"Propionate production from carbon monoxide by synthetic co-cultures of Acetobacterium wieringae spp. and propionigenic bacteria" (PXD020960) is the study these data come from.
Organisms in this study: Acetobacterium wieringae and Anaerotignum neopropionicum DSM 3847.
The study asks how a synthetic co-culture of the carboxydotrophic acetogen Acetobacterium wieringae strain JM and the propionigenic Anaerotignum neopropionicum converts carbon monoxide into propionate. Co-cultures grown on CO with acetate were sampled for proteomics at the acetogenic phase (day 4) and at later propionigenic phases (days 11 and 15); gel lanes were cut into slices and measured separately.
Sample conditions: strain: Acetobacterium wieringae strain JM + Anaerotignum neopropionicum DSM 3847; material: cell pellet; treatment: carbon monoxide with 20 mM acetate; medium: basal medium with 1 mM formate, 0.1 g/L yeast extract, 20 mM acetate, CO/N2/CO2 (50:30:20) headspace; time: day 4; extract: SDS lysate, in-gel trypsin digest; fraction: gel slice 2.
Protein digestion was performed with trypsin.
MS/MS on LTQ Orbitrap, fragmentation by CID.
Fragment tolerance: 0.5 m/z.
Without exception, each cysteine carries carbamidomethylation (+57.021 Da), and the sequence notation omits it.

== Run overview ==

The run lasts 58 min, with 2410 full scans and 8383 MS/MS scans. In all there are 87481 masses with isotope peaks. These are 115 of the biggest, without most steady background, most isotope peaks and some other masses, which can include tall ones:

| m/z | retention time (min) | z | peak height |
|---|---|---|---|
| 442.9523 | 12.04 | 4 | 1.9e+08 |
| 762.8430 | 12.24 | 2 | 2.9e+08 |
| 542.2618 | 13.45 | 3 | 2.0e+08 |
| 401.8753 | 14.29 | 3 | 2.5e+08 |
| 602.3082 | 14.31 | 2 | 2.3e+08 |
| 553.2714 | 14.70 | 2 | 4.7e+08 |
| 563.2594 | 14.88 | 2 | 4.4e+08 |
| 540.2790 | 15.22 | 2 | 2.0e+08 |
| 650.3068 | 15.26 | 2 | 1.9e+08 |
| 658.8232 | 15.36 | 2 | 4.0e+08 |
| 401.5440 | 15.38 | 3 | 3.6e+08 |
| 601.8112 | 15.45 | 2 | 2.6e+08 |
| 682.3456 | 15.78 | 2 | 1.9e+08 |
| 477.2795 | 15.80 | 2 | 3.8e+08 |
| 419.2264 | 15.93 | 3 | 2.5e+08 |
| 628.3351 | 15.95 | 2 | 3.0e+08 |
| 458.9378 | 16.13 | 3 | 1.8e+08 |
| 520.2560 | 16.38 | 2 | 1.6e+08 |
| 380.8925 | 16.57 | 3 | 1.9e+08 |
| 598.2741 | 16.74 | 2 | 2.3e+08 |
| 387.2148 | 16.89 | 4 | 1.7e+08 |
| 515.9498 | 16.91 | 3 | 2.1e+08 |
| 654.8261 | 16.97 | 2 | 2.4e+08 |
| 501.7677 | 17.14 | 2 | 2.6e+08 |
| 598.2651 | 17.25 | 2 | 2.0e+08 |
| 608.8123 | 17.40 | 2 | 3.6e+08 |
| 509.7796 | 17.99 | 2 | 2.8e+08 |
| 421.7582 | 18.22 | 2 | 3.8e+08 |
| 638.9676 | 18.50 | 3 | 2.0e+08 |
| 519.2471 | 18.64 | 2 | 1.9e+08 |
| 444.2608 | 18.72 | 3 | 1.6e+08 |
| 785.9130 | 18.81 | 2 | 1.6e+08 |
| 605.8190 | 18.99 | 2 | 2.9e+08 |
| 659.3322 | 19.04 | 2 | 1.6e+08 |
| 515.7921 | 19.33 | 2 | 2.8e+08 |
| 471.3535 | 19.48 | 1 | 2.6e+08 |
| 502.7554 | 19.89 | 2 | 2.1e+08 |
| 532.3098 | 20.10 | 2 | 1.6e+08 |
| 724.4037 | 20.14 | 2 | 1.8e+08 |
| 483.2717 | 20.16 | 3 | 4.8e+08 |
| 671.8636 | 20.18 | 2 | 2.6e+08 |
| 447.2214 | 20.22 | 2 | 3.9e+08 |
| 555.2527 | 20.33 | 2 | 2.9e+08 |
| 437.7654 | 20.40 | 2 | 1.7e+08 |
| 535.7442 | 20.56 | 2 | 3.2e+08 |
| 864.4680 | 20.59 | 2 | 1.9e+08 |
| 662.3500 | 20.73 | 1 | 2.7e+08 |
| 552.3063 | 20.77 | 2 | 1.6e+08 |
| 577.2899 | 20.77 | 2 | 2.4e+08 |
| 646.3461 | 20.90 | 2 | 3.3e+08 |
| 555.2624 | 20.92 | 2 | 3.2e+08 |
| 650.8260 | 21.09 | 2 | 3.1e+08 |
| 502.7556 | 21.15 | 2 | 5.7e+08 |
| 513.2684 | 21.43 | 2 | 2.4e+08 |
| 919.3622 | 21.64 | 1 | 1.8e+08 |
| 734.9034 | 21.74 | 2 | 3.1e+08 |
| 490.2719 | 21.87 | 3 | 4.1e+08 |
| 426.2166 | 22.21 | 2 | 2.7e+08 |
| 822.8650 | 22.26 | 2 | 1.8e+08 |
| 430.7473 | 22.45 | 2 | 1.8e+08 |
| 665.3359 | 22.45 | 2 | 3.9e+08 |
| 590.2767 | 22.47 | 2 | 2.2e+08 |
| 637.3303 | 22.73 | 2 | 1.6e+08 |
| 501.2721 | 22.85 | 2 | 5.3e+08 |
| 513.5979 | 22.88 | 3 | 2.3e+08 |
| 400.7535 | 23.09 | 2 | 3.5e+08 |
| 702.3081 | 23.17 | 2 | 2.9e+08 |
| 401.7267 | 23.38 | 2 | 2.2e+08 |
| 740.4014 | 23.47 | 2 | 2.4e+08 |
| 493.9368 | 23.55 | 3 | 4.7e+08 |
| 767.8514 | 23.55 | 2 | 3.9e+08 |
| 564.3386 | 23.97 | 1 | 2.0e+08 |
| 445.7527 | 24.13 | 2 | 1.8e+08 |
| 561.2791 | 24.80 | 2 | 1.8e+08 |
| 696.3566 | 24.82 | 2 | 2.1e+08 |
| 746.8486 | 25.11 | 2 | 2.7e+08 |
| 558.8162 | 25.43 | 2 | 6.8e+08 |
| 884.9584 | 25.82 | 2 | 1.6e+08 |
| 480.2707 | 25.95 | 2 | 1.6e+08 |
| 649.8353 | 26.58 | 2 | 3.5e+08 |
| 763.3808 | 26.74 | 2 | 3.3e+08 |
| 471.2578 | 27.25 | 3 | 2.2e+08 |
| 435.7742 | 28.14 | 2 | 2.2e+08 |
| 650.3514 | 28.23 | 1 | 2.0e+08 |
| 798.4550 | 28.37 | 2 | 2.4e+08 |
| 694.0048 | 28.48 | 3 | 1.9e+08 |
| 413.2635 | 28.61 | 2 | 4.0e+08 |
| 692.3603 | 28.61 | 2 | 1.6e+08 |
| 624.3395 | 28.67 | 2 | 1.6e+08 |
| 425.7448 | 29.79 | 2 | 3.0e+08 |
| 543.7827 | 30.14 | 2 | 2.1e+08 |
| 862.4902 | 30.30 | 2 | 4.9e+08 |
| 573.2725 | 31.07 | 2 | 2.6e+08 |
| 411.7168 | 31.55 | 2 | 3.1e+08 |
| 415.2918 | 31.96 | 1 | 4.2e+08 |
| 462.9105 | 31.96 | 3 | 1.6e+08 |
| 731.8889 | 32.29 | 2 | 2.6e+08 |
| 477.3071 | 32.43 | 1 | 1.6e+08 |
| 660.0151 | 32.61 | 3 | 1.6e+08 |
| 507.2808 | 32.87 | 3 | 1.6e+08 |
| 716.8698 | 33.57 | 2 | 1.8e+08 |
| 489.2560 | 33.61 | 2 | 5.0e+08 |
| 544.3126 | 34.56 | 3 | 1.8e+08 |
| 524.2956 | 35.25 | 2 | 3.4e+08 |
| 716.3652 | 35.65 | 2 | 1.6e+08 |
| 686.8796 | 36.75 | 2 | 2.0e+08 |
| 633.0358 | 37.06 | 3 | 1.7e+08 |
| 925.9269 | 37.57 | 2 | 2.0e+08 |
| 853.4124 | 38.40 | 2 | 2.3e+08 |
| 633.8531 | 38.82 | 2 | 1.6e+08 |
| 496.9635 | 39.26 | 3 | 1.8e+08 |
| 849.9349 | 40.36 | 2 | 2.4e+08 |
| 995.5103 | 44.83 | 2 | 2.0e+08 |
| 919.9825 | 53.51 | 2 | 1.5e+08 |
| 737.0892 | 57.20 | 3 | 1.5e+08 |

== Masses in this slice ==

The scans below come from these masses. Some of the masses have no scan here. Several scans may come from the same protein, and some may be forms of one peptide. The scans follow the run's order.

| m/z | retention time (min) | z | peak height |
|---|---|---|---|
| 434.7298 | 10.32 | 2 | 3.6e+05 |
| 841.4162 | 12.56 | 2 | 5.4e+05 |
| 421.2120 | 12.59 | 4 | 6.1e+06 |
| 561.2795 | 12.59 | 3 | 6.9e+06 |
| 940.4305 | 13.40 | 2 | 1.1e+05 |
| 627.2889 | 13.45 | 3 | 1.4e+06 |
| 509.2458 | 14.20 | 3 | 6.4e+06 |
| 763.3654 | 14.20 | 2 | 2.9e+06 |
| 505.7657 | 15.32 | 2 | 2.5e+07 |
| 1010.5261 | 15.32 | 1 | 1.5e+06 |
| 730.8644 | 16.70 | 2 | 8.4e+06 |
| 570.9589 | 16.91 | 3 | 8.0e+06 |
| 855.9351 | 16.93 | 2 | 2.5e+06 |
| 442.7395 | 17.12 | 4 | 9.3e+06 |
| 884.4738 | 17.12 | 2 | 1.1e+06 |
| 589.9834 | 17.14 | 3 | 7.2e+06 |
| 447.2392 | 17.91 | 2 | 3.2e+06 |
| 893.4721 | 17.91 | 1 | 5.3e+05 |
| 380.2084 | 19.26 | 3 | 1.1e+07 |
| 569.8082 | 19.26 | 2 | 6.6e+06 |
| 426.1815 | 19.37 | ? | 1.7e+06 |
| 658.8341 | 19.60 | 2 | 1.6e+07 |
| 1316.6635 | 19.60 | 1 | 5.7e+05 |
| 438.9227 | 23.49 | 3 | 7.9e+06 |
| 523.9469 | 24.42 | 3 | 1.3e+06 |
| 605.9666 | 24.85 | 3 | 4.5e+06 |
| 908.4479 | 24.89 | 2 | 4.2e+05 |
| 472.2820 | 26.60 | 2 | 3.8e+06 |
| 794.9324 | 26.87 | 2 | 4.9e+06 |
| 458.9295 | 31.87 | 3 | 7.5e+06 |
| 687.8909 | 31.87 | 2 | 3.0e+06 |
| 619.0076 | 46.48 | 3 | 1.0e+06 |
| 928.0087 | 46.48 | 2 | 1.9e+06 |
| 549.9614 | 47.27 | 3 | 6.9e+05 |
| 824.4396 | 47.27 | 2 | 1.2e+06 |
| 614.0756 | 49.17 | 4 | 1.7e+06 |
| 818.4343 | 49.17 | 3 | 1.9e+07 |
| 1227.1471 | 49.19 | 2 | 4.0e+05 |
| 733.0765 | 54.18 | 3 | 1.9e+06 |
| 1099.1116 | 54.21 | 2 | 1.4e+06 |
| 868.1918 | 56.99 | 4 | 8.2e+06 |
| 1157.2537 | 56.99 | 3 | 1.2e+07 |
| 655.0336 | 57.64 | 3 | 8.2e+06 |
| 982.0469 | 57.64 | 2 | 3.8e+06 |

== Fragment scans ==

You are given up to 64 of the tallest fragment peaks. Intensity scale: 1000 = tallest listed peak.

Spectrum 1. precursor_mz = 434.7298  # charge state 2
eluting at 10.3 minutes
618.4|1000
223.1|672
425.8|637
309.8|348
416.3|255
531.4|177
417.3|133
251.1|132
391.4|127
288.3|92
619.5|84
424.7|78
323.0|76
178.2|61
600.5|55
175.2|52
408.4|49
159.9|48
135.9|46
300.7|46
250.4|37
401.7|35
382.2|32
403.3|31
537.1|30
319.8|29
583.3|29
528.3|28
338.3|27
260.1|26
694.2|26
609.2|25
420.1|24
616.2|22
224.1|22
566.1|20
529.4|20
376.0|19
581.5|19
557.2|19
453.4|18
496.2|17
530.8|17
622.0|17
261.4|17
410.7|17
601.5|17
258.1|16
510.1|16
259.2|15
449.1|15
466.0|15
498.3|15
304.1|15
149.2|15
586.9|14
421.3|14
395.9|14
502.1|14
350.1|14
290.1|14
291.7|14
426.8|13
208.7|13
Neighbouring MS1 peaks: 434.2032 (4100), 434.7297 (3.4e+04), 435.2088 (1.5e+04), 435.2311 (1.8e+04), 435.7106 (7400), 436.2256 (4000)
Leading candidate: SYSVEKR
Confidence in the match: fairly confident
Other possibilities: none found
Peak assignments: 175.2 is y1; 223.1 is a2; 251.1 is b2; 309.8 is y5²⁺; 338.3 is b3; 391.4 is y6²⁺; 425.8 is prec-H2O²⁺; 531.4 is y4; 600.5 is y5-H2O; 601.5 is y5-H2O+i; 618.4 is y5; 619.5 is y5+i; 694.2 is b6

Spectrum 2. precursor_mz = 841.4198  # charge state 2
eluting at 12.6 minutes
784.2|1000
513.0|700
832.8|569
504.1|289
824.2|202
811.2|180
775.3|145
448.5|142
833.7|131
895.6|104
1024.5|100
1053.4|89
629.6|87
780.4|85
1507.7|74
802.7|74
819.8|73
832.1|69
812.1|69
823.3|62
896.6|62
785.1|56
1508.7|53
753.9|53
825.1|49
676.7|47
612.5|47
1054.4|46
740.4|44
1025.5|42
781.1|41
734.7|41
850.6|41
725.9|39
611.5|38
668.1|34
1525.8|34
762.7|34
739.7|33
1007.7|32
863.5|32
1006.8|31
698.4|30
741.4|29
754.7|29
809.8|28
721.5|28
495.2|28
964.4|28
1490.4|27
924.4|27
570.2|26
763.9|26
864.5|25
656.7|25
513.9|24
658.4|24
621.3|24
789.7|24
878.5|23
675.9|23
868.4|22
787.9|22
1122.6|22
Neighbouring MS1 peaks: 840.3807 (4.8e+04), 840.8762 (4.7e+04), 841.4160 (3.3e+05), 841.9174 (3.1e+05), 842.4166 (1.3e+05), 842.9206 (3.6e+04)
Leading candidate: DVVQTDEHEQGLRR
Confidence in the match: confident
Other possibilities: none found
Peak assignments: 448.5 is y7²⁺; 513.0 is y8²⁺; 629.6 is y5; 658.4 is b6; 740.4 is y6-H2O; 784.2 is y13²⁺; 832.8 is prec-H2O²⁺; 878.5 is y7-NH3; 895.6 is y7; 896.6 is y7+i; 924.4 is b8; 1024.5 is y8; 1053.4 is b9; 1054.4 is b9+i; 1122.6 is y9-NH3; 1507.7 is b13; 1508.7 is b13+i

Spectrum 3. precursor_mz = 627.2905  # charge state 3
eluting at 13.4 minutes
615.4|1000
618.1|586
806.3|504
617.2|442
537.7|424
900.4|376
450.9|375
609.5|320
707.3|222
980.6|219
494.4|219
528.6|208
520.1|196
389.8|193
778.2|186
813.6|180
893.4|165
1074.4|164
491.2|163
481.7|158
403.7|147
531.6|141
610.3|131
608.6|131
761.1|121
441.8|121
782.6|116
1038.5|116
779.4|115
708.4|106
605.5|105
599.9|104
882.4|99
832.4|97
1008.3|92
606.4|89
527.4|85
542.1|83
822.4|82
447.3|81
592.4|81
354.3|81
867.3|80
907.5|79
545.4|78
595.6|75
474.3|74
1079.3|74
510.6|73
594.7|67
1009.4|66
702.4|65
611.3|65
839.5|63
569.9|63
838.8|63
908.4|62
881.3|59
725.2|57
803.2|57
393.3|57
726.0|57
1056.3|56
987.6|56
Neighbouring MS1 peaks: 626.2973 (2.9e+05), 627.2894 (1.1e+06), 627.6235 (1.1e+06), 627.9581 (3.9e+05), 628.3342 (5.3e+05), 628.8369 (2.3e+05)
Leading candidate: VHPM(+15.99)EPVSSPTM(+15.99)STGYK
Confidence in the match: confident
Other possibilities: none found
Peak assignments: 354.3 is b6²⁺; 403.7 is b7²⁺; 447.3 is b8²⁺; 450.9 is y8²⁺; 491.2 is b9²⁺; 494.4 is y9²⁺; 537.7 is y10²⁺; 702.4 is y6; 707.3 is b6; 708.4 is b6+i; 803.2 is y7; 806.3 is b7; 822.4 is y15²⁺; 867.3 is b16²⁺; 893.4 is b8; 900.4 is y8; 980.6 is b9; 987.6 is y9; 1074.4 is y10

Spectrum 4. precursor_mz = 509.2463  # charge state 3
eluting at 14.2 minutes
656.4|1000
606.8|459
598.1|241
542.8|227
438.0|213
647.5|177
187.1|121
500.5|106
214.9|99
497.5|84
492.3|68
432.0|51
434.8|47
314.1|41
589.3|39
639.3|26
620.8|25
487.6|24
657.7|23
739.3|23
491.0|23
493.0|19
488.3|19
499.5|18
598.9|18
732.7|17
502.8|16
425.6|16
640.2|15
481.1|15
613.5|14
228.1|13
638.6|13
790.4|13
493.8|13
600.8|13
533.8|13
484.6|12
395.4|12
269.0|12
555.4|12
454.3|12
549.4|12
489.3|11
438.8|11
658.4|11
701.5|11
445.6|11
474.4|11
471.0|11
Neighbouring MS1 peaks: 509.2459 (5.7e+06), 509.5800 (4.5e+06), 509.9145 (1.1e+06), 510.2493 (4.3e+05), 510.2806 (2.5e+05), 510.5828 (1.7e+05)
Leading candidate: DVVQTDEHEQGLR
Confidence in the match: confident
Other possibilities: none found
Peak assignments: 187.1 is a2; 214.9 is b2; 314.1 is b3; 434.8 is y7²⁺; 438.0 is y11³⁺; 492.3 is y8²⁺; 542.8 is y9²⁺; 598.1 is y10-H2O²⁺ or y10-NH3²⁺; 606.8 is y10²⁺; 647.5 is y11-H2O²⁺; 656.4 is y11²⁺; 739.3 is y6

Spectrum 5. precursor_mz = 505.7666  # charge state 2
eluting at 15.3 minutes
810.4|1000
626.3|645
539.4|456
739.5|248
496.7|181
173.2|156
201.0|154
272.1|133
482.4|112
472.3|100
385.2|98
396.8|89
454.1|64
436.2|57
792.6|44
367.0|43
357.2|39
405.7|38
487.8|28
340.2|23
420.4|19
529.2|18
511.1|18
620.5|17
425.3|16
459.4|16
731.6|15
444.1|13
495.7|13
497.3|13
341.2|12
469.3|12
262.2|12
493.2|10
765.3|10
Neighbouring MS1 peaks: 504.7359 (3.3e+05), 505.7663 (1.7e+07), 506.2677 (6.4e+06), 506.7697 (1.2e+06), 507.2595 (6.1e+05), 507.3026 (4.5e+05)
Leading candidate: TVALSGGYSR
Confidence in the match: confident
Other possibilities: none found
Peak assignments: 173.2 is a2; 201.0 is b2; 272.1 is b3; 357.2 is a4; 367.0 is b4-H2O; 385.2 is b4; 396.8 is y8-H2O²⁺; 405.7 is y8²⁺; 472.3 is b5; 482.4 is y4; 496.7 is prec-H2O²⁺; 539.4 is y5; 626.3 is y6; 739.5 is y7; 792.6 is y8-H2O; 810.4 is y8

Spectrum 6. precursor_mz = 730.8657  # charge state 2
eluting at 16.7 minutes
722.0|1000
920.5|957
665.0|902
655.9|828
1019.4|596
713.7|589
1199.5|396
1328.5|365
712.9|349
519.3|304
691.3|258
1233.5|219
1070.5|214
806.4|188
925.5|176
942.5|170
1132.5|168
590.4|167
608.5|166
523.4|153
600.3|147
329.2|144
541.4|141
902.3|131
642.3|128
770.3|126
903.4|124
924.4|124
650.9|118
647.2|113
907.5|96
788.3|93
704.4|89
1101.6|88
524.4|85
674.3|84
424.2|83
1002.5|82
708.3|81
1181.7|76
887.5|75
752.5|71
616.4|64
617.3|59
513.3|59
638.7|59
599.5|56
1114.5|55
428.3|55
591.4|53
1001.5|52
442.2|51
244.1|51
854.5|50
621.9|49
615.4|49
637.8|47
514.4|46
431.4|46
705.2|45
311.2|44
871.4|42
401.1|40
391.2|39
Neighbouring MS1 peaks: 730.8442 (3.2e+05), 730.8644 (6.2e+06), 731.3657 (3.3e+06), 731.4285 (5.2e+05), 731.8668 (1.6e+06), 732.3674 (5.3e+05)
Leading candidate: LNTLVNDTAKEEN
Confidence in the match: confident
Other possibilities: none found
Peak assignments: 244.1 is y2-H2O; 311.2 is b3-H2O; 329.2 is b3; 391.2 is y3; 424.2 is b4-H2O; 442.2 is b4; 513.3 is a5; 519.3 is y4; 523.4 is b5-H2O; 541.4 is b5; 590.4 is y5; 591.4 is y5+i; 600.3 is b11²⁺; 608.5 is y11-H2O²⁺; 665.0 is b12²⁺; 674.3 is y12²⁺ or y6-NH3; 691.3 is y6; 722.0 is prec-H2O²⁺; 752.5 is b7-H2O; 770.3 is b7; 788.3 is y7-H2O; 806.4 is y7; 854.5 is b8-NH3; 871.4 is b8; 902.3 is y8-H2O; 920.5 is y8; 924.4 is b9-H2O; 925.5 is b9-NH3; 942.5 is b9; 1001.5 is y9-H2O; 1002.5 is y9-NH3; 1019.4 is y9; 1070.5 is b10; 1114.5 is y10-H2O; 1132.5 is y10; 1181.7 is b11-H2O; 1199.5 is b11; 1233.5 is y11; 1328.5 is b12

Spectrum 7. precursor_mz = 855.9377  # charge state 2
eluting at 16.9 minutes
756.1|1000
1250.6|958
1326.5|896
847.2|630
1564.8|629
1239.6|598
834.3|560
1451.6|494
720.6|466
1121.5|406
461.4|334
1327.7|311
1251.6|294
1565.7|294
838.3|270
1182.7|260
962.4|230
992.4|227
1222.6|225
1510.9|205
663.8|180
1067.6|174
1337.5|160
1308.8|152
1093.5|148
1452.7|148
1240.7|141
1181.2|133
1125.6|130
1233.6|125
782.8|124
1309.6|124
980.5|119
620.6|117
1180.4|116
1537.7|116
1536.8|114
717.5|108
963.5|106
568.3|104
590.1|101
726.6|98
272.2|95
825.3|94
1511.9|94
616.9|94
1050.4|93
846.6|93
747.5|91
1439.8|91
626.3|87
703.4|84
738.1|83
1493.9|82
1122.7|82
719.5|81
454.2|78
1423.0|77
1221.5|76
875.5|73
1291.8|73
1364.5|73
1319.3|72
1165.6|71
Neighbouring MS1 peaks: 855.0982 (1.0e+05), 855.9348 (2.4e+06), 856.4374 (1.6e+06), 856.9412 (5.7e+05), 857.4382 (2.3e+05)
Relative to scan 5, this peptide measures about 700.34 Da heavier. The peaks in common include scan 5's b3. Shifted by that mass: scan 5's y4 to 1182.7 (y10 here), y5 to 1239.6 (y11 here), y6 to 1326.5 (y12 here), y7 to 1439.8 (y13 here), y8 to 1510.9 (y14 here).
Leading candidate: TVALSGGYSREESNIK
Confidence in the match: confident
Other possibilities: none found
Peak assignments: 272.2 is b3; 454.2 is b5-H2O; 461.4 is y4; 568.3 is b7-H2O; 590.1 is y5; 620.6 is y11²⁺; 663.8 is y12²⁺; 719.5 is y6; 720.6 is y13²⁺; 726.6 is b14²⁺; 756.1 is y14²⁺; 782.8 is b15²⁺; 847.2 is prec-H2O²⁺; 875.5 is y7; 962.4 is y8; 963.5 is y8+i; 992.4 is b10; 1121.5 is b11; 1122.7 is b11+i; 1125.6 is y9; 1165.6 is y10-NH3; 1182.7 is y10; 1221.5 is y11-H2O; 1222.6 is y11-NH3 or a12; 1233.6 is b12-NH3; 1239.6 is y11; 1240.7 is y11+i; 1250.6 is b12; 1251.6 is b12+i; 1326.5 is y12; 1327.7 is y12+i; 1337.5 is b13; 1439.8 is y13; 1451.6 is b14; 1452.7 is b14+i; 1510.9 is y14; 1511.9 is y14+i; 1536.8 is a15; 1564.8 is b15; 1565.7 is b15+i

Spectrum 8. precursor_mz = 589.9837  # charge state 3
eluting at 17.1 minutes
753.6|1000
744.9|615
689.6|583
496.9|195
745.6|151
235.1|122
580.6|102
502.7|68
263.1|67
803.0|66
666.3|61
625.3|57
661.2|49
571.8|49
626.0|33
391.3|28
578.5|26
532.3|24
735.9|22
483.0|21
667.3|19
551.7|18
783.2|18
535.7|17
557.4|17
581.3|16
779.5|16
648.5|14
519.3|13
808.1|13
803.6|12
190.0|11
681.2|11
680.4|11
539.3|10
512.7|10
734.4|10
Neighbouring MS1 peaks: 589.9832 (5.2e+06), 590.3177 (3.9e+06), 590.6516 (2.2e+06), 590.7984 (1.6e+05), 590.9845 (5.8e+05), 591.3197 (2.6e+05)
Leading candidate: YVQGAGEVGKLPEHVGK
Confidence in the match: confident
Other possibilities: none found
Peak assignments: 235.1 is a2; 263.1 is b2; 391.3 is b3; 483.0 is y9²⁺; 496.9 is y15-H2O³⁺ or y15-NH3³⁺; 502.7 is y15³⁺; 532.3 is y10²⁺; 625.3 is y12²⁺; 661.2 is y13²⁺; 666.3 is y6; 667.3 is y6+i; 689.6 is y14²⁺; 744.9 is y15-NH3²⁺ or y15-H2O²⁺; 753.6 is y15²⁺

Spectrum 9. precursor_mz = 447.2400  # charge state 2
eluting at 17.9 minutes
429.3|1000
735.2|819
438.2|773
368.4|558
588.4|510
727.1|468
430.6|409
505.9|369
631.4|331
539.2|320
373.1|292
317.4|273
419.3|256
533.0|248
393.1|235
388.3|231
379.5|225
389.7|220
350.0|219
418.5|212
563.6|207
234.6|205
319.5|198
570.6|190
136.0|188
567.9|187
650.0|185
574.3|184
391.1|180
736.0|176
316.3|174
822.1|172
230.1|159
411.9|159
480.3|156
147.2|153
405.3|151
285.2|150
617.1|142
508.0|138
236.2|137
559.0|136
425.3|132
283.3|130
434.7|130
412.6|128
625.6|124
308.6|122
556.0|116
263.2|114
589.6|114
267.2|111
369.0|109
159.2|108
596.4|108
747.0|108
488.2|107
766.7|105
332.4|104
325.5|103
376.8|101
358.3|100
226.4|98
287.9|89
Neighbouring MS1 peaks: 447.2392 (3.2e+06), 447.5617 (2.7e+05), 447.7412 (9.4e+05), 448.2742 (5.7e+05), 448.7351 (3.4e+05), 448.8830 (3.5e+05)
Leading candidate: ASFEAAGIK
Confidence in the match: confident
Other possibilities: none found
Peak assignments: 147.2 is y1; 159.2 is b2; 317.4 is y3; 368.4 is y7²⁺; 388.3 is y4; 411.9 is y8²⁺; 438.2 is prec-H2O²⁺; 488.2 is b5-H2O; 588.4 is y6; 589.6 is y6+i; 735.2 is y7; 736.0 is y7+i

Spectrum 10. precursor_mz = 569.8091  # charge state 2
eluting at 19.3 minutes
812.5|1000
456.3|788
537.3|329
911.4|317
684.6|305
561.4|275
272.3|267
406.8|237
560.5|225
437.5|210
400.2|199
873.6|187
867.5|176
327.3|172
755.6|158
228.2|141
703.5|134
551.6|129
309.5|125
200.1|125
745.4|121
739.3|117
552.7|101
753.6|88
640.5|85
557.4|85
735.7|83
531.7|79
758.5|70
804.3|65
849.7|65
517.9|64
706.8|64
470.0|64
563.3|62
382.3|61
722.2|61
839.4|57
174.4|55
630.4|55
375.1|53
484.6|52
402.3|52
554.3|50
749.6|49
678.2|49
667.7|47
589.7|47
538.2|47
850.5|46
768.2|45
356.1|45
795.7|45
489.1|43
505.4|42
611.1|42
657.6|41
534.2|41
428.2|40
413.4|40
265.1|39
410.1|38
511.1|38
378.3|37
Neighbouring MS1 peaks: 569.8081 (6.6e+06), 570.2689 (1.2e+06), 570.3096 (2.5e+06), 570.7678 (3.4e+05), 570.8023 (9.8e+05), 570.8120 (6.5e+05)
Leading candidate: NLVGAFHQPR
Confidence in the match: confident
Other possibilities: none found
Peak assignments: 200.1 is a2; 228.2 is b2; 272.3 is y2; 327.3 is b3; 382.3 is y3-H2O; 400.2 is y3; 406.8 is y7²⁺; 456.3 is y8²⁺; 537.3 is y4; 538.2 is y4+i; 684.6 is y5; 739.3 is b7; 755.6 is y6; 812.5 is y7; 867.5 is b8; 911.4 is y8

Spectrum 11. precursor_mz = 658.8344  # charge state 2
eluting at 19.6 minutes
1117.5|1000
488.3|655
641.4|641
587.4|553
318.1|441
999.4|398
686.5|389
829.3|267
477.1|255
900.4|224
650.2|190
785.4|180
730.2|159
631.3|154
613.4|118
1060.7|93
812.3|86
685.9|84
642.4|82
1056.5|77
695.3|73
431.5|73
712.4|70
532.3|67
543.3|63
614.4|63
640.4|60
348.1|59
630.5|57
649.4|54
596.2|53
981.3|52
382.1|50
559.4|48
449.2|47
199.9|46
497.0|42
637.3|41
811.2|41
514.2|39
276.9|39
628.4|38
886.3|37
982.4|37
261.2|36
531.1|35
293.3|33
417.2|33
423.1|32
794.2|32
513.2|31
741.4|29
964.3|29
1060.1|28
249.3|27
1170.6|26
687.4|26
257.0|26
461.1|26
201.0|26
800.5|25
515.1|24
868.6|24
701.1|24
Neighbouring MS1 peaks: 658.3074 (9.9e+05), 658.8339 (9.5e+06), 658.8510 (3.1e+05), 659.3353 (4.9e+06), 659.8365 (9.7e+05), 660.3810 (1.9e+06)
Leading candidate: AQGCDVVVGIGGGK
Confidence in the match: confident
Other possibilities: none found
Peak assignments: 257.0 is b3; 261.2 is y3; 318.1 is y4; 417.2 is b4; 488.3 is y6; 514.2 is b5-H2O; 532.3 is b5; 559.4 is y12²⁺; 587.4 is y7; 613.4 is b6-H2O; 614.4 is b6-H2O+i; 631.3 is b6; 686.5 is y8; 687.4 is y8+i; 730.2 is b7; 785.4 is y9; 812.3 is b8-NH3; 829.3 is b8; 886.3 is b9; 900.4 is y10; 981.3 is b10-H2O; 999.4 is b10; 1056.5 is b11; 1060.7 is y11; 1117.5 is y12; 1170.6 is b13

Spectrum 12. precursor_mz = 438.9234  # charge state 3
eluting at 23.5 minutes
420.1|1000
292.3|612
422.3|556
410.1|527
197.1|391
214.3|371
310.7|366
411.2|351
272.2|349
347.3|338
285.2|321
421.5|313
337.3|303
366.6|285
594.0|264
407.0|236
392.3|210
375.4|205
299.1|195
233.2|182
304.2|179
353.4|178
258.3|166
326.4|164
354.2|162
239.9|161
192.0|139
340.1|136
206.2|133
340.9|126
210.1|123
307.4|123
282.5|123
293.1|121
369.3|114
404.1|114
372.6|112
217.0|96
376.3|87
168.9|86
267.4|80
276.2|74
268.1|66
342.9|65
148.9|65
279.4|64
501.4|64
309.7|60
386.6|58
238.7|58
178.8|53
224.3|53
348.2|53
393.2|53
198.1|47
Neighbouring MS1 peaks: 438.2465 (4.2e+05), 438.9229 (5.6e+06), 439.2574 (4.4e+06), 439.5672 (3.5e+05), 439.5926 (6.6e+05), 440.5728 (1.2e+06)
Leading candidate: no reliable match

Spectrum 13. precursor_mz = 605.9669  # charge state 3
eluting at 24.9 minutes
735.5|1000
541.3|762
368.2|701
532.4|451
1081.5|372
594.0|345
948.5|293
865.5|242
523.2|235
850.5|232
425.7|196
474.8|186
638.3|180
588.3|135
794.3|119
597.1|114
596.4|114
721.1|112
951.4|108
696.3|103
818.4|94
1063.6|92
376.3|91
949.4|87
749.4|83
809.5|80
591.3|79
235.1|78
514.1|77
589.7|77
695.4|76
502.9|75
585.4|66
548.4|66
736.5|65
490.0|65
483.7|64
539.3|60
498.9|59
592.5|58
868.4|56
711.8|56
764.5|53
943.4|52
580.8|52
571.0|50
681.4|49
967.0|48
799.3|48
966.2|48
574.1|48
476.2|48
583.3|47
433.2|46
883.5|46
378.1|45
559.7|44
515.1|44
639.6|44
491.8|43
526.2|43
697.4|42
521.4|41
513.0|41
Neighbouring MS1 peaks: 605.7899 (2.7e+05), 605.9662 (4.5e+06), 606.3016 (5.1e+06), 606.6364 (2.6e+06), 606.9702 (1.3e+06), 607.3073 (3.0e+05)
Leading candidate: VTTHIELATDPDFSNR
Confidence in the match: confident
Other possibilities: none found
Peak assignments: 368.2 is y6²⁺; 376.3 is y3; 425.7 is y7²⁺; 433.2 is b8²⁺; 474.8 is b9-H2O²⁺; 476.2 is y8²⁺; 483.7 is b9²⁺; 523.2 is y4; 532.4 is b10-H2O²⁺; 541.3 is b10²⁺; 638.3 is y5; 681.4 is b6; 721.1 is b13²⁺; 735.5 is y6; 736.5 is y6+i; 764.5 is b14²⁺; 794.3 is b7; 850.5 is y7; 865.5 is b8; 948.5 is b9-H2O; 949.4 is b9-H2O+i; 951.4 is y8; 1063.6 is b10-H2O; 1081.5 is b10

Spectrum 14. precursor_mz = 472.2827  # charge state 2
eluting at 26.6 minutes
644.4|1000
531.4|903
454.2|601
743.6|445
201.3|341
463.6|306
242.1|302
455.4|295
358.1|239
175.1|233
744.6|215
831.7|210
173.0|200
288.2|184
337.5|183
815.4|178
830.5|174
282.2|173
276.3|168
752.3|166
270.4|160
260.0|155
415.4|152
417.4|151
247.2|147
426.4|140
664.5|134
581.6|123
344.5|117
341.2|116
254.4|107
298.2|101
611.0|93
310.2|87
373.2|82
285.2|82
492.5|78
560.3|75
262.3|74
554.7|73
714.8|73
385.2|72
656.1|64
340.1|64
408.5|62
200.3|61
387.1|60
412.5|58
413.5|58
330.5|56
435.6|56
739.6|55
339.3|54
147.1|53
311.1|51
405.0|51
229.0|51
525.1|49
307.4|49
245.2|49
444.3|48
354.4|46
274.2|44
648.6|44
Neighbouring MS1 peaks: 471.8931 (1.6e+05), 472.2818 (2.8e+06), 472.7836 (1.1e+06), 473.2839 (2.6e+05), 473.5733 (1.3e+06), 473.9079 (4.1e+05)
Leading candidate: ISVLNEIR
Confidence in the match: confident
Other possibilities: none found
Peak assignments: 175.1 is y1; 201.3 is b2; 282.2 is b3-H2O; 288.2 is y2; 417.4 is y3; 463.6 is prec-H2O²⁺; 531.4 is y4; 644.4 is y5; 743.6 is y6; 744.6 is y6+i; 830.5 is y7

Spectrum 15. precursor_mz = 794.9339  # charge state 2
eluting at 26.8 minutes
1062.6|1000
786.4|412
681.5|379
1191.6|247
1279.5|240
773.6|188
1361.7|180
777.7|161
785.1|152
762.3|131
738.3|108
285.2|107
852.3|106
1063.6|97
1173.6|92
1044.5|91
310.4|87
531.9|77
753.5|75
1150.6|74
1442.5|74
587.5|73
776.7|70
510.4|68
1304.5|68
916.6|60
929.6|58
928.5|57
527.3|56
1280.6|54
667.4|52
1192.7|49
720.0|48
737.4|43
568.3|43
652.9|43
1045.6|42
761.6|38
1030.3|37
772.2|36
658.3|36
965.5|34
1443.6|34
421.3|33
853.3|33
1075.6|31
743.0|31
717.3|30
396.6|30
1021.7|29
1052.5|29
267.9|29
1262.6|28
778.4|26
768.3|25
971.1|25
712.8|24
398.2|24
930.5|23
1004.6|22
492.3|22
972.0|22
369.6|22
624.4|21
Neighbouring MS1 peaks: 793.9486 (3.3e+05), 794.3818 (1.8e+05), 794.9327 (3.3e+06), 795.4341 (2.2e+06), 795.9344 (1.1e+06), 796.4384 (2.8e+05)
Leading candidate: no peptide assigned

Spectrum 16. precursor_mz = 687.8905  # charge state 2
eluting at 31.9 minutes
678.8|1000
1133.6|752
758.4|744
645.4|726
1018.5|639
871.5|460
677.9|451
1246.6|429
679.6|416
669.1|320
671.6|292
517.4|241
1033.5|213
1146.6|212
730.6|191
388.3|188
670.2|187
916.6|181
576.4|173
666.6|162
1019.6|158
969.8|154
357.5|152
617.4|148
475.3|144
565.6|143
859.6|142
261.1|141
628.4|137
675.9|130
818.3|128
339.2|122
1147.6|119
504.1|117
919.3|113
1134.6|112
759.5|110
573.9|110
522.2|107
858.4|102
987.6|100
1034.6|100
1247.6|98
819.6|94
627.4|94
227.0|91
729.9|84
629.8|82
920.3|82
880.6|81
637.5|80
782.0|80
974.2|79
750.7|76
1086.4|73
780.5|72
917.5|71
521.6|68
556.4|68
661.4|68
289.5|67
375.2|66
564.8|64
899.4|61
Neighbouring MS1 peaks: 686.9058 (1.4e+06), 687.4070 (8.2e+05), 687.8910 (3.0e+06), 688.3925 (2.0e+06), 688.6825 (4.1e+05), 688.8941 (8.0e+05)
Leading candidate: KLDFLIQEVNR
Confidence in the match: confident
Other possibilities: none found
Peak assignments: 289.5 is y2; 339.2 is b3-H2O; 357.5 is b3; 388.3 is y3; 504.1 is b4; 517.4 is y4; 617.4 is b5; 627.4 is y5-H2O; 628.4 is y5-NH3; 645.4 is y5; 678.8 is prec-H2O²⁺; 730.6 is b6; 758.4 is y6; 759.5 is y6+i; 858.4 is b7; 871.5 is y7; 987.6 is b8; 1018.5 is y8; 1019.6 is y8+i; 1133.6 is y9; 1134.6 is y9+i; 1246.6 is y10; 1247.6 is y10+i

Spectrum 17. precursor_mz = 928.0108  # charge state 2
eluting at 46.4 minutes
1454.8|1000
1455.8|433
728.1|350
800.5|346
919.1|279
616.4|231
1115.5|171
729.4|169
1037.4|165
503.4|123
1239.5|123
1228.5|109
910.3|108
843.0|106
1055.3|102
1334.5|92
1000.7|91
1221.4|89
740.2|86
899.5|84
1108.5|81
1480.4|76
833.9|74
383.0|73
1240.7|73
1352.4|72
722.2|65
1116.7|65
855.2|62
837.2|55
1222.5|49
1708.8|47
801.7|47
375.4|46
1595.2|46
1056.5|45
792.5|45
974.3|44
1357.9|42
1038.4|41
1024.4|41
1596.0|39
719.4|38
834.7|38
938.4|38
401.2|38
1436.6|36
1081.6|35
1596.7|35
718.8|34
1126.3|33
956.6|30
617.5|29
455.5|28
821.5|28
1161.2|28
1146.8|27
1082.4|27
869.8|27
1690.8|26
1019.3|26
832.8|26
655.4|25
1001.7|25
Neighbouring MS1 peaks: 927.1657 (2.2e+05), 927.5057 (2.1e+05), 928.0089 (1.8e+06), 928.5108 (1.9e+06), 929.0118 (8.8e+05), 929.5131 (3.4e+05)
Leading candidate: VATEPELDTVALLQDLK
Confidence in the match: confident
Other possibilities: none found
Peak assignments: 375.4 is y3; 383.0 is b4-H2O; 401.2 is b4; 503.4 is y4; 616.4 is y5; 617.5 is y5+i; 722.2 is b7-H2O; 728.1 is y13²⁺; 729.4 is y6; 740.2 is b7; 792.5 is y14²⁺; 800.5 is y7; 801.7 is y7+i; 837.2 is b8-H2O; 843.0 is y15²⁺; 855.2 is b8; 899.5 is y8; 919.1 is prec-H2O²⁺; 938.4 is b9-H2O; 1000.7 is y9; 1001.7 is y9+i; 1037.4 is b10-H2O; 1038.4 is b10-H2O+i; 1055.3 is b10; 1056.5 is b10+i; 1108.5 is b11-H2O; 1115.5 is y10; 1116.7 is y10+i; 1221.4 is b12-H2O; 1222.5 is b12-H2O+i; 1228.5 is y11; 1239.5 is b12; 1240.7 is b12+i; 1334.5 is b13-H2O; 1357.9 is y12; 1454.8 is y13; 1455.8 is y13+i; 1690.8 is b16-H2O; 1708.8 is b16

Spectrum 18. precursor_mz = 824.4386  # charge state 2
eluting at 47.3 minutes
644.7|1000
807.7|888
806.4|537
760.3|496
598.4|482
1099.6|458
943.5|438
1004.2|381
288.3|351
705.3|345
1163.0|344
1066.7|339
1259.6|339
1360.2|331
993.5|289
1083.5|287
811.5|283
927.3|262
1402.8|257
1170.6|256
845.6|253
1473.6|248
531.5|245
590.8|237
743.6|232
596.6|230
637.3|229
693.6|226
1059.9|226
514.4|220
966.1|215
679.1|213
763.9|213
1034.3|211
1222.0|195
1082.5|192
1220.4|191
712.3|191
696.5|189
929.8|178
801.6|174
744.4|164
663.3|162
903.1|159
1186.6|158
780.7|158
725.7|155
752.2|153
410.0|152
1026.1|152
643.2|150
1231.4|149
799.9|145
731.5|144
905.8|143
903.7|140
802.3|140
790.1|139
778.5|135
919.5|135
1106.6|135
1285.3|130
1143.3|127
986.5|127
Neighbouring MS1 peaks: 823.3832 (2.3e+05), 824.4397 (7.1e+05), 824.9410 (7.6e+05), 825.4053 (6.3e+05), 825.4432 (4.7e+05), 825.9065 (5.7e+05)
Against scan 14, this peptide measures about 704.31 Da heavier. The peaks in common include scan 14's y2, y4 and y6.
Leading candidate: DLAQNYISVLNEIR
Confidence in the match: confident
Other possibilities: none found
Peak assignments: 288.3 is y2; 410.0 is b4-H2O; 531.5 is y4; 705.3 is b6; 743.6 is y6; 943.5 is y8; 986.5 is b9-H2O; 1004.2 is b9; 1099.6 is b10-H2O; 1106.6 is y9; 1220.4 is y10; 1231.4 is b11; 1473.6 is b13

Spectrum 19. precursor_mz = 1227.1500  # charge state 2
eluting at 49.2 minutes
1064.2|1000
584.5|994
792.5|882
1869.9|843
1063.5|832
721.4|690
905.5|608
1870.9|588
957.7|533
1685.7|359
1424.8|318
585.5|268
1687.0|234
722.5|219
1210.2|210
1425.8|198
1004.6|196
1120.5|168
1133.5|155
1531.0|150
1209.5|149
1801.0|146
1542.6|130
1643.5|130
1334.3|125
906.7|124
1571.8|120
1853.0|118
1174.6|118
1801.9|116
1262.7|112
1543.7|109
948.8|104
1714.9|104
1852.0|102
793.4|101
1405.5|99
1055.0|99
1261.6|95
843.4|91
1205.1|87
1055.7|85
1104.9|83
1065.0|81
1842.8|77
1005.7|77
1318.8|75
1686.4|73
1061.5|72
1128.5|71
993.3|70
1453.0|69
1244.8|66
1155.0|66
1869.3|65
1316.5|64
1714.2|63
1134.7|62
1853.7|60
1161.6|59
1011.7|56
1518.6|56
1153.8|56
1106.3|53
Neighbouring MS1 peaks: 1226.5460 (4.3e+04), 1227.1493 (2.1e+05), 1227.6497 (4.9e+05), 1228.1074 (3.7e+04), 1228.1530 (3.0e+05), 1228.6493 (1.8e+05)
Leading candidate: LTIPDIDNFYQEVIAHPNVVR
Confidence in the match: confident
Other possibilities: none found
Peak assignments: 584.5 is y5; 585.5 is y5+i; 721.4 is y6; 722.5 is y6+i; 792.5 is y7; 793.4 is y7+i; 843.4 is y14²⁺; 905.5 is y8; 906.7 is y8+i; 957.7 is y16²⁺; 1004.6 is y9; 1005.7 is y9+i; 1011.7 is b9-H2O; 1063.5 is y18²⁺; 1161.6 is y20-H2O²⁺; 1174.6 is b10-H2O; 1244.8 is y11-NH3; 1261.6 is y11; 1424.8 is y12; 1425.8 is y12+i; 1571.8 is y13; 1685.7 is y14; 1714.9 is b15-H2O; 1801.0 is y15; 1801.9 is y15+i; 1852.0 is b16-H2O; 1853.0 is b16-H2O+i; 1869.9 is b16; 1870.9 is b16+i

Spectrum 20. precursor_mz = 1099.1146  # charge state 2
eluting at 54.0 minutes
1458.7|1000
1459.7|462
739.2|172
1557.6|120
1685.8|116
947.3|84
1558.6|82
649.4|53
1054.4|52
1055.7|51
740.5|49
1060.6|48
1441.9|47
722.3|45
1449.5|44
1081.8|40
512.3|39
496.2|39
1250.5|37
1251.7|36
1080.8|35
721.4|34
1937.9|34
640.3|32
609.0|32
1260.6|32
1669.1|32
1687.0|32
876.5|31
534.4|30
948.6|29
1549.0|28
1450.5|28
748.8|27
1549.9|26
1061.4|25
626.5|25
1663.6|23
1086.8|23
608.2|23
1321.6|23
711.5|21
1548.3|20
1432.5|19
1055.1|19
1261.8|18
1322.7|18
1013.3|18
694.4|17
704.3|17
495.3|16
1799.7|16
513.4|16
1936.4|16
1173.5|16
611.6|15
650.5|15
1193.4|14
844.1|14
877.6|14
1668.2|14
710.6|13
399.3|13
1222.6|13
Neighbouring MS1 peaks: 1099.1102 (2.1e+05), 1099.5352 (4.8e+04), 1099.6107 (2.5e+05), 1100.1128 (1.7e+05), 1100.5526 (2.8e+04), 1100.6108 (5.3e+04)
Leading candidate: GIDLIQVPTSLLAQVDSSVGGK
Confidence in the match: confident
Other possibilities: none found
Peak assignments: 512.3 is b5; 513.4 is b5+i; 534.4 is y6; 640.3 is b6; 649.4 is y7; 650.5 is y7+i; 711.5 is a7; 721.4 is b7-H2O; 722.3 is b7-NH3; 739.2 is b7; 876.5 is y9; 877.6 is y9+i; 947.3 is y10; 1060.6 is y11; 1061.4 is y11+i; 1250.5 is b12; 1260.6 is y13; 1261.8 is y13+i; 1321.6 is b13; 1322.7 is b13+i; 1458.7 is y15; 1459.7 is y15+i; 1549.0 is b15; 1549.9 is b15+i; 1557.6 is y16; 1558.6 is y16+i; 1685.8 is y17; 1687.0 is y17+i

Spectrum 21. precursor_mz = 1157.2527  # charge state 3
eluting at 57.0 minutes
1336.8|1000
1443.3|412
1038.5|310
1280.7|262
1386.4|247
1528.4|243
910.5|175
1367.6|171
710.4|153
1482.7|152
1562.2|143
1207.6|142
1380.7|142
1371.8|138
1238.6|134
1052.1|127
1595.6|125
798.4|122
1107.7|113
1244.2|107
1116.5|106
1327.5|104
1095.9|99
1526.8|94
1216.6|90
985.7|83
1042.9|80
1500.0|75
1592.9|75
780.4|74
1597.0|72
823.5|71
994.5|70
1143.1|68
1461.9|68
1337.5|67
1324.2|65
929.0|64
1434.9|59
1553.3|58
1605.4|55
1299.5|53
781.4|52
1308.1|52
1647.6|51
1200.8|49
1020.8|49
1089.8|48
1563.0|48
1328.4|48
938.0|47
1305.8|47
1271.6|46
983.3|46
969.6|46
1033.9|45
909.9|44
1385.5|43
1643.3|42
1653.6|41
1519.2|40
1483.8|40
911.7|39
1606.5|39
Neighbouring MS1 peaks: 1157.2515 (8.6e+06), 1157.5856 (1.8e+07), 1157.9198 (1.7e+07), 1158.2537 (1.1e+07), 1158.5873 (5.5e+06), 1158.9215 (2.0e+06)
Leading candidate: ALTEGLNVGQSDAEFDKVLDESIQSIYEASIK
Confidence in the match: confident
Other possibilities: none found
Peak assignments: 710.4 is y6; 780.4 is b8-H2O; 798.4 is b8; 823.5 is y7; 910.5 is y8; 911.7 is y8+i; 938.0 is b18²⁺; 969.6 is y17²⁺; 985.7 is b19-H2O²⁺; 1038.5 is y9; 1052.1 is b20²⁺; 1095.9 is y30³⁺; 1107.7 is y19²⁺ or b21-H2O²⁺; 1116.5 is b21²⁺; 1143.1 is y20²⁺; 1200.8 is y21²⁺; 1207.6 is b23-H2O²⁺; 1216.6 is b23²⁺; 1238.6 is y11; 1244.2 is y22²⁺; 1271.6 is b24-H2O²⁺; 1280.7 is b24²⁺; 1308.1 is y23²⁺; 1324.2 is b25²⁺; 1336.8 is y24²⁺; 1367.6 is y12 or b14-H2O; 1371.8 is b26-H2O²⁺; 1380.7 is b26²⁺; 1385.5 is b14; 1386.4 is y25²⁺; 1443.3 is y26²⁺; 1482.7 is y13; 1483.8 is y13+i; 1526.8 is b28²⁺; 1528.4 is y28²⁺; 1562.2 is b29²⁺; 1592.9 is y29²⁺; 1643.3 is y30²⁺

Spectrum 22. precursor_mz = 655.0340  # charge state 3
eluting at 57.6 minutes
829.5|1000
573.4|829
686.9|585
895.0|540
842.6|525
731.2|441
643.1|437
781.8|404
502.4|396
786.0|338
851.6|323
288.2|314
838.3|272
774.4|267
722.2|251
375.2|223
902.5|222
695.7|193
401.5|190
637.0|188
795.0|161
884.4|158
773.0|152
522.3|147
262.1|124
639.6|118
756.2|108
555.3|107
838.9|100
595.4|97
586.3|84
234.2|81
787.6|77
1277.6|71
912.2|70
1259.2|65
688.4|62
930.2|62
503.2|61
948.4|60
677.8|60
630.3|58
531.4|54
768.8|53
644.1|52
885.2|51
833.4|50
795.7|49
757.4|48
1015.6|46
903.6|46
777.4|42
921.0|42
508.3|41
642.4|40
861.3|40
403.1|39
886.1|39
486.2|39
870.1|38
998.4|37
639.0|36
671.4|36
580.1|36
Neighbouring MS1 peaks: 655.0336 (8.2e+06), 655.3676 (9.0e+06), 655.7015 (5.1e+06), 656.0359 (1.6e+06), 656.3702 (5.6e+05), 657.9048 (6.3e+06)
Leading candidate: NFIQTGISSIDTLATLIR
Confidence in the match: confident
Other possibilities: none found
Peak assignments: 234.2 is a2; 262.1 is b2; 288.2 is y2; 375.2 is b3; 486.2 is b4-NH3; 502.4 is y4; 508.3 is y9²⁺; 522.3 is b10-H2O²⁺; 531.4 is b10²⁺; 573.4 is y5; 586.3 is b5-H2O; 595.4 is y11²⁺; 630.3 is b12-H2O²⁺; 639.6 is b12²⁺; 671.4 is y13-H2O²⁺; 686.9 is b13-H2O²⁺; 695.7 is b13²⁺; 731.2 is y14²⁺; 773.0 is b15-H2O²⁺; 774.4 is b7; 781.8 is b15²⁺; 786.0 is y15-H2O²⁺; 787.6 is y7; 795.0 is y15²⁺; 829.5 is b16-H2O²⁺; 838.3 is b16²⁺; 842.6 is y16-H2O²⁺; 851.6 is y16²⁺; 895.0 is b17²⁺; 902.5 is y8; 903.6 is y8+i; 948.4 is b9; 1015.6 is y9; 1277.6 is b12

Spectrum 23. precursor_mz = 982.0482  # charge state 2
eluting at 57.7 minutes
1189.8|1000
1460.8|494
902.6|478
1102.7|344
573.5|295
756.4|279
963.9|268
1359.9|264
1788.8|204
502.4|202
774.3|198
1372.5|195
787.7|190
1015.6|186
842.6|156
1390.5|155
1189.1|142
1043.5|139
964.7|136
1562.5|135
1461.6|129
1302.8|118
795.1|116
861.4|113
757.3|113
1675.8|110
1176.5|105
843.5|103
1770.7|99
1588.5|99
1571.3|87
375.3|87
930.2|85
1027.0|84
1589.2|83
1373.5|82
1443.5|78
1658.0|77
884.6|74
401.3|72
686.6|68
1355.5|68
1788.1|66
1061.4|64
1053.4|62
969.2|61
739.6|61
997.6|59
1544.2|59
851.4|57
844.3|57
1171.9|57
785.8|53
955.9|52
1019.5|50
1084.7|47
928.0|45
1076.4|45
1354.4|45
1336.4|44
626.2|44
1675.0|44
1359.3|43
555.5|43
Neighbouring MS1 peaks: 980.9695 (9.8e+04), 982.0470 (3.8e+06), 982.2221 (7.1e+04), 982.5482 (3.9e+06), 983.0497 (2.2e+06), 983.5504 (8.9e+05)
Same neutral mass as scan 22, at another charge and at about the same time. Shared peaks include that scan's b7, y4, y5, y7, y8, y9, y15²⁺ and y16²⁺.
Leading candidate: NFIQTGISSIDTLATLIR
Confidence in the match: confident
Other possibilities: none found
Peak assignments: 375.3 is b3; 401.3 is y3; 502.4 is y4; 555.5 is y5-H2O; 573.5 is y5; 686.6 is y6; 756.4 is b7-H2O; 774.3 is b7; 787.7 is y7; 795.1 is y15²⁺; 842.6 is y16-H2O²⁺; 851.4 is y16²⁺; 861.4 is b8; 884.6 is y8-H2O; 902.6 is y8; 997.6 is y9-H2O; 1015.6 is y9; 1043.5 is b10-H2O; 1061.4 is b10; 1084.7 is y10-H2O; 1102.7 is y10; 1176.5 is b11; 1189.8 is y11; 1302.8 is y12; 1359.9 is y13; 1372.5 is b13-H2O; 1373.5 is b13-H2O+i; 1390.5 is b13; 1460.8 is y14; 1461.6 is y14+i; 1658.0 is b16-H2O; 1675.8 is b16; 1788.8 is b17

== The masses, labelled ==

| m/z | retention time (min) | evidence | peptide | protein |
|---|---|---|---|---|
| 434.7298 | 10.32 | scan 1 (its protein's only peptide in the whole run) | SYSVEKR | Stage 0 sporulation protein A homolog (A0A136WB84) (rests on one peptide) |
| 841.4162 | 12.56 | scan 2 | DVVQTDEHEQGLRR | aroB |
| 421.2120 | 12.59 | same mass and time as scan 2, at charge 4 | DVVQTDEHEQGLRR | aroB |
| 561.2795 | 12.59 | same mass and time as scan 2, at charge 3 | DVVQTDEHEQGLRR | aroB |
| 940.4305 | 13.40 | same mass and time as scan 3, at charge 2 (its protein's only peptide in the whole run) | VHPM(+15.99)EPVSSPTM(+15.99)STGYK | Cysteine synthase (A0A1F2PG00) (rests on one peptide) |
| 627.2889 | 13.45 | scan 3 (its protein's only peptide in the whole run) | VHPM(+15.99)EPVSSPTM(+15.99)STGYK | Cysteine synthase (A0A1F2PG00) (rests on one peptide) |
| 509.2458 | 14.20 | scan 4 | DVVQTDEHEQGLR | aroB |
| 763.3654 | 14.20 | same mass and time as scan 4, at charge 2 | DVVQTDEHEQGLR | aroB |
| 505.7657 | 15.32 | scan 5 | TVALSGGYSR | fructose-bisphosphate aldolase (A0ABY6HDV0) |
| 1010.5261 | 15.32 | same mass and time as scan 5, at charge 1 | TVALSGGYSR | fructose-bisphosphate aldolase (A0ABY6HDV0) |
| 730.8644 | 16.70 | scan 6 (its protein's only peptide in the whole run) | LNTLVNDTAKEEN | asrA (rests on one peptide) |
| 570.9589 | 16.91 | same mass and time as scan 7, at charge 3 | TVALSGGYSREESNIK | fructose-bisphosphate aldolase (A0ABY6HDV0) |
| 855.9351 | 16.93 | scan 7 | TVALSGGYSREESNIK | fructose-bisphosphate aldolase (A0ABY6HDV0) |
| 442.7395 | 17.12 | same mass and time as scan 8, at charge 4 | YVQGAGEVGKLPEHVGK | Glycerol dehydrogenase (A0A5D0WQ94) |
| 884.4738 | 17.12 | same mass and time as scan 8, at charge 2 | YVQGAGEVGKLPEHVGK | Glycerol dehydrogenase (A0A5D0WQ94) |
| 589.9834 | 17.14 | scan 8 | YVQGAGEVGKLPEHVGK | Glycerol dehydrogenase (A0A5D0WQ94) |
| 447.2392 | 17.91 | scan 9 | ASFEAAGIK | Glycerol dehydrogenase (A0A5D0WQ94) |
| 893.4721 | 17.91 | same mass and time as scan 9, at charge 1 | ASFEAAGIK | Glycerol dehydrogenase (A0A5D0WQ94) |
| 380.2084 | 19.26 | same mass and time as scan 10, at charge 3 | NLVGAFHQPR | aroB |
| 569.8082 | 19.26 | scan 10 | NLVGAFHQPR | aroB |
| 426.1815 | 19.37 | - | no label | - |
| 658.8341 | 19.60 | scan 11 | AQGCDVVVGIGGGK | Glycerol dehydrogenase (A0A5D0WQ94) |
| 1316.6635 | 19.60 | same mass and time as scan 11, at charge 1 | AQGCDVVVGIGGGK | Glycerol dehydrogenase (A0A5D0WQ94) |
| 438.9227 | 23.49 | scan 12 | no label | - |
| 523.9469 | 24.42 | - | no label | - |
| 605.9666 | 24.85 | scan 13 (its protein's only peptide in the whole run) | VTTHIELATDPDFSNR | ASKHA domain-containing protein (A0ABY6HCR5) (rests on one peptide) |
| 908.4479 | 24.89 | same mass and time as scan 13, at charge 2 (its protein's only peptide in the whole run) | VTTHIELATDPDFSNR | ASKHA domain-containing protein (A0ABY6HCR5) (rests on one peptide) |
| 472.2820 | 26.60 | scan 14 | ISVLNEIR | YicC family protein (A0A1F2PHA6) |
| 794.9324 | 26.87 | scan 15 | no label | - |
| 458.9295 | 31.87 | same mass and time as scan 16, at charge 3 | KLDFLIQEVNR | YicC family protein (A0A1F2PHA6) |
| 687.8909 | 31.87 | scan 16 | KLDFLIQEVNR | YicC family protein (A0A1F2PHA6) |
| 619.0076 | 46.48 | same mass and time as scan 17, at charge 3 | VATEPELDTVALLQDLK | Sapep family Mn(2+)-dependent dipeptidase (A0A5D0WSL1) |
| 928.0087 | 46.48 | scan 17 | VATEPELDTVALLQDLK | Sapep family Mn(2+)-dependent dipeptidase (A0A5D0WSL1) |
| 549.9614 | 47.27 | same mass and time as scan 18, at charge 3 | DLAQNYISVLNEIR | YicC family protein (A0A1F2PHA6) |
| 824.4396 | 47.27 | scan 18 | DLAQNYISVLNEIR | YicC family protein (A0A1F2PHA6) |
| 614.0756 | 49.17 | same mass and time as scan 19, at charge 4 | LTIPDIDNFYQEVIAHPNVVR | fructose-bisphosphate aldolase (A0ABY6HDV0) |
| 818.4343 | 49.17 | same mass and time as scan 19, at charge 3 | LTIPDIDNFYQEVIAHPNVVR | fructose-bisphosphate aldolase (A0ABY6HDV0) |
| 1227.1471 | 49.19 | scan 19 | LTIPDIDNFYQEVIAHPNVVR | fructose-bisphosphate aldolase (A0ABY6HDV0) |
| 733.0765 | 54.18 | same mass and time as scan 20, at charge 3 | GIDLIQVPTSLLAQVDSSVGGK | aroB |
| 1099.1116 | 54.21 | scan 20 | GIDLIQVPTSLLAQVDSSVGGK | aroB |
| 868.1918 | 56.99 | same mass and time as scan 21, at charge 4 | ALTEGLNVGQSDAEFDKVLDESIQSIYEASIK | fructose-bisphosphate aldolase (A0ABY6HDV0) |
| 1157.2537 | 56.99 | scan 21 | ALTEGLNVGQSDAEFDKVLDESIQSIYEASIK | fructose-bisphosphate aldolase (A0ABY6HDV0) |
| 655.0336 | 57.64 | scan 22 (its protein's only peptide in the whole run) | NFIQTGISSIDTLATLIR | ntpB (rests on one peptide) |
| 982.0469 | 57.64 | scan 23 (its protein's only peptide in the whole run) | NFIQTGISSIDTLATLIR | ntpB (rests on one peptide) |

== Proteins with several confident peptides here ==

- Scans 2, 4, 10 and 20: 4 peptides of 3-dehydroquinate synthase (aroB, A0A5D0WNC4). These scans cover residues 123-144, 154-163 and 228-241 of its 355 residues.
- Scans 5, 7, 19 and 21: 4 peptides of fructose-bisphosphate aldolase (LNN31_18115, A0ABY6HDV0). These scans cover residues 214-250 and 264-295 of its 295 residues.
- Scans 8, 9 and 11: 3 peptides of Glycerol dehydrogenase (FXB42_09075, A0A5D0WQ94). These scans cover residues 11-27, 50-58 and 82-95 of its 365 residues.
- Scans 14, 16 and 18: 3 peptides of YicC family protein (ACWI_19060, A0A1F2PHA6). These scans cover residues 82-95 and 246-256 of its 292 residues.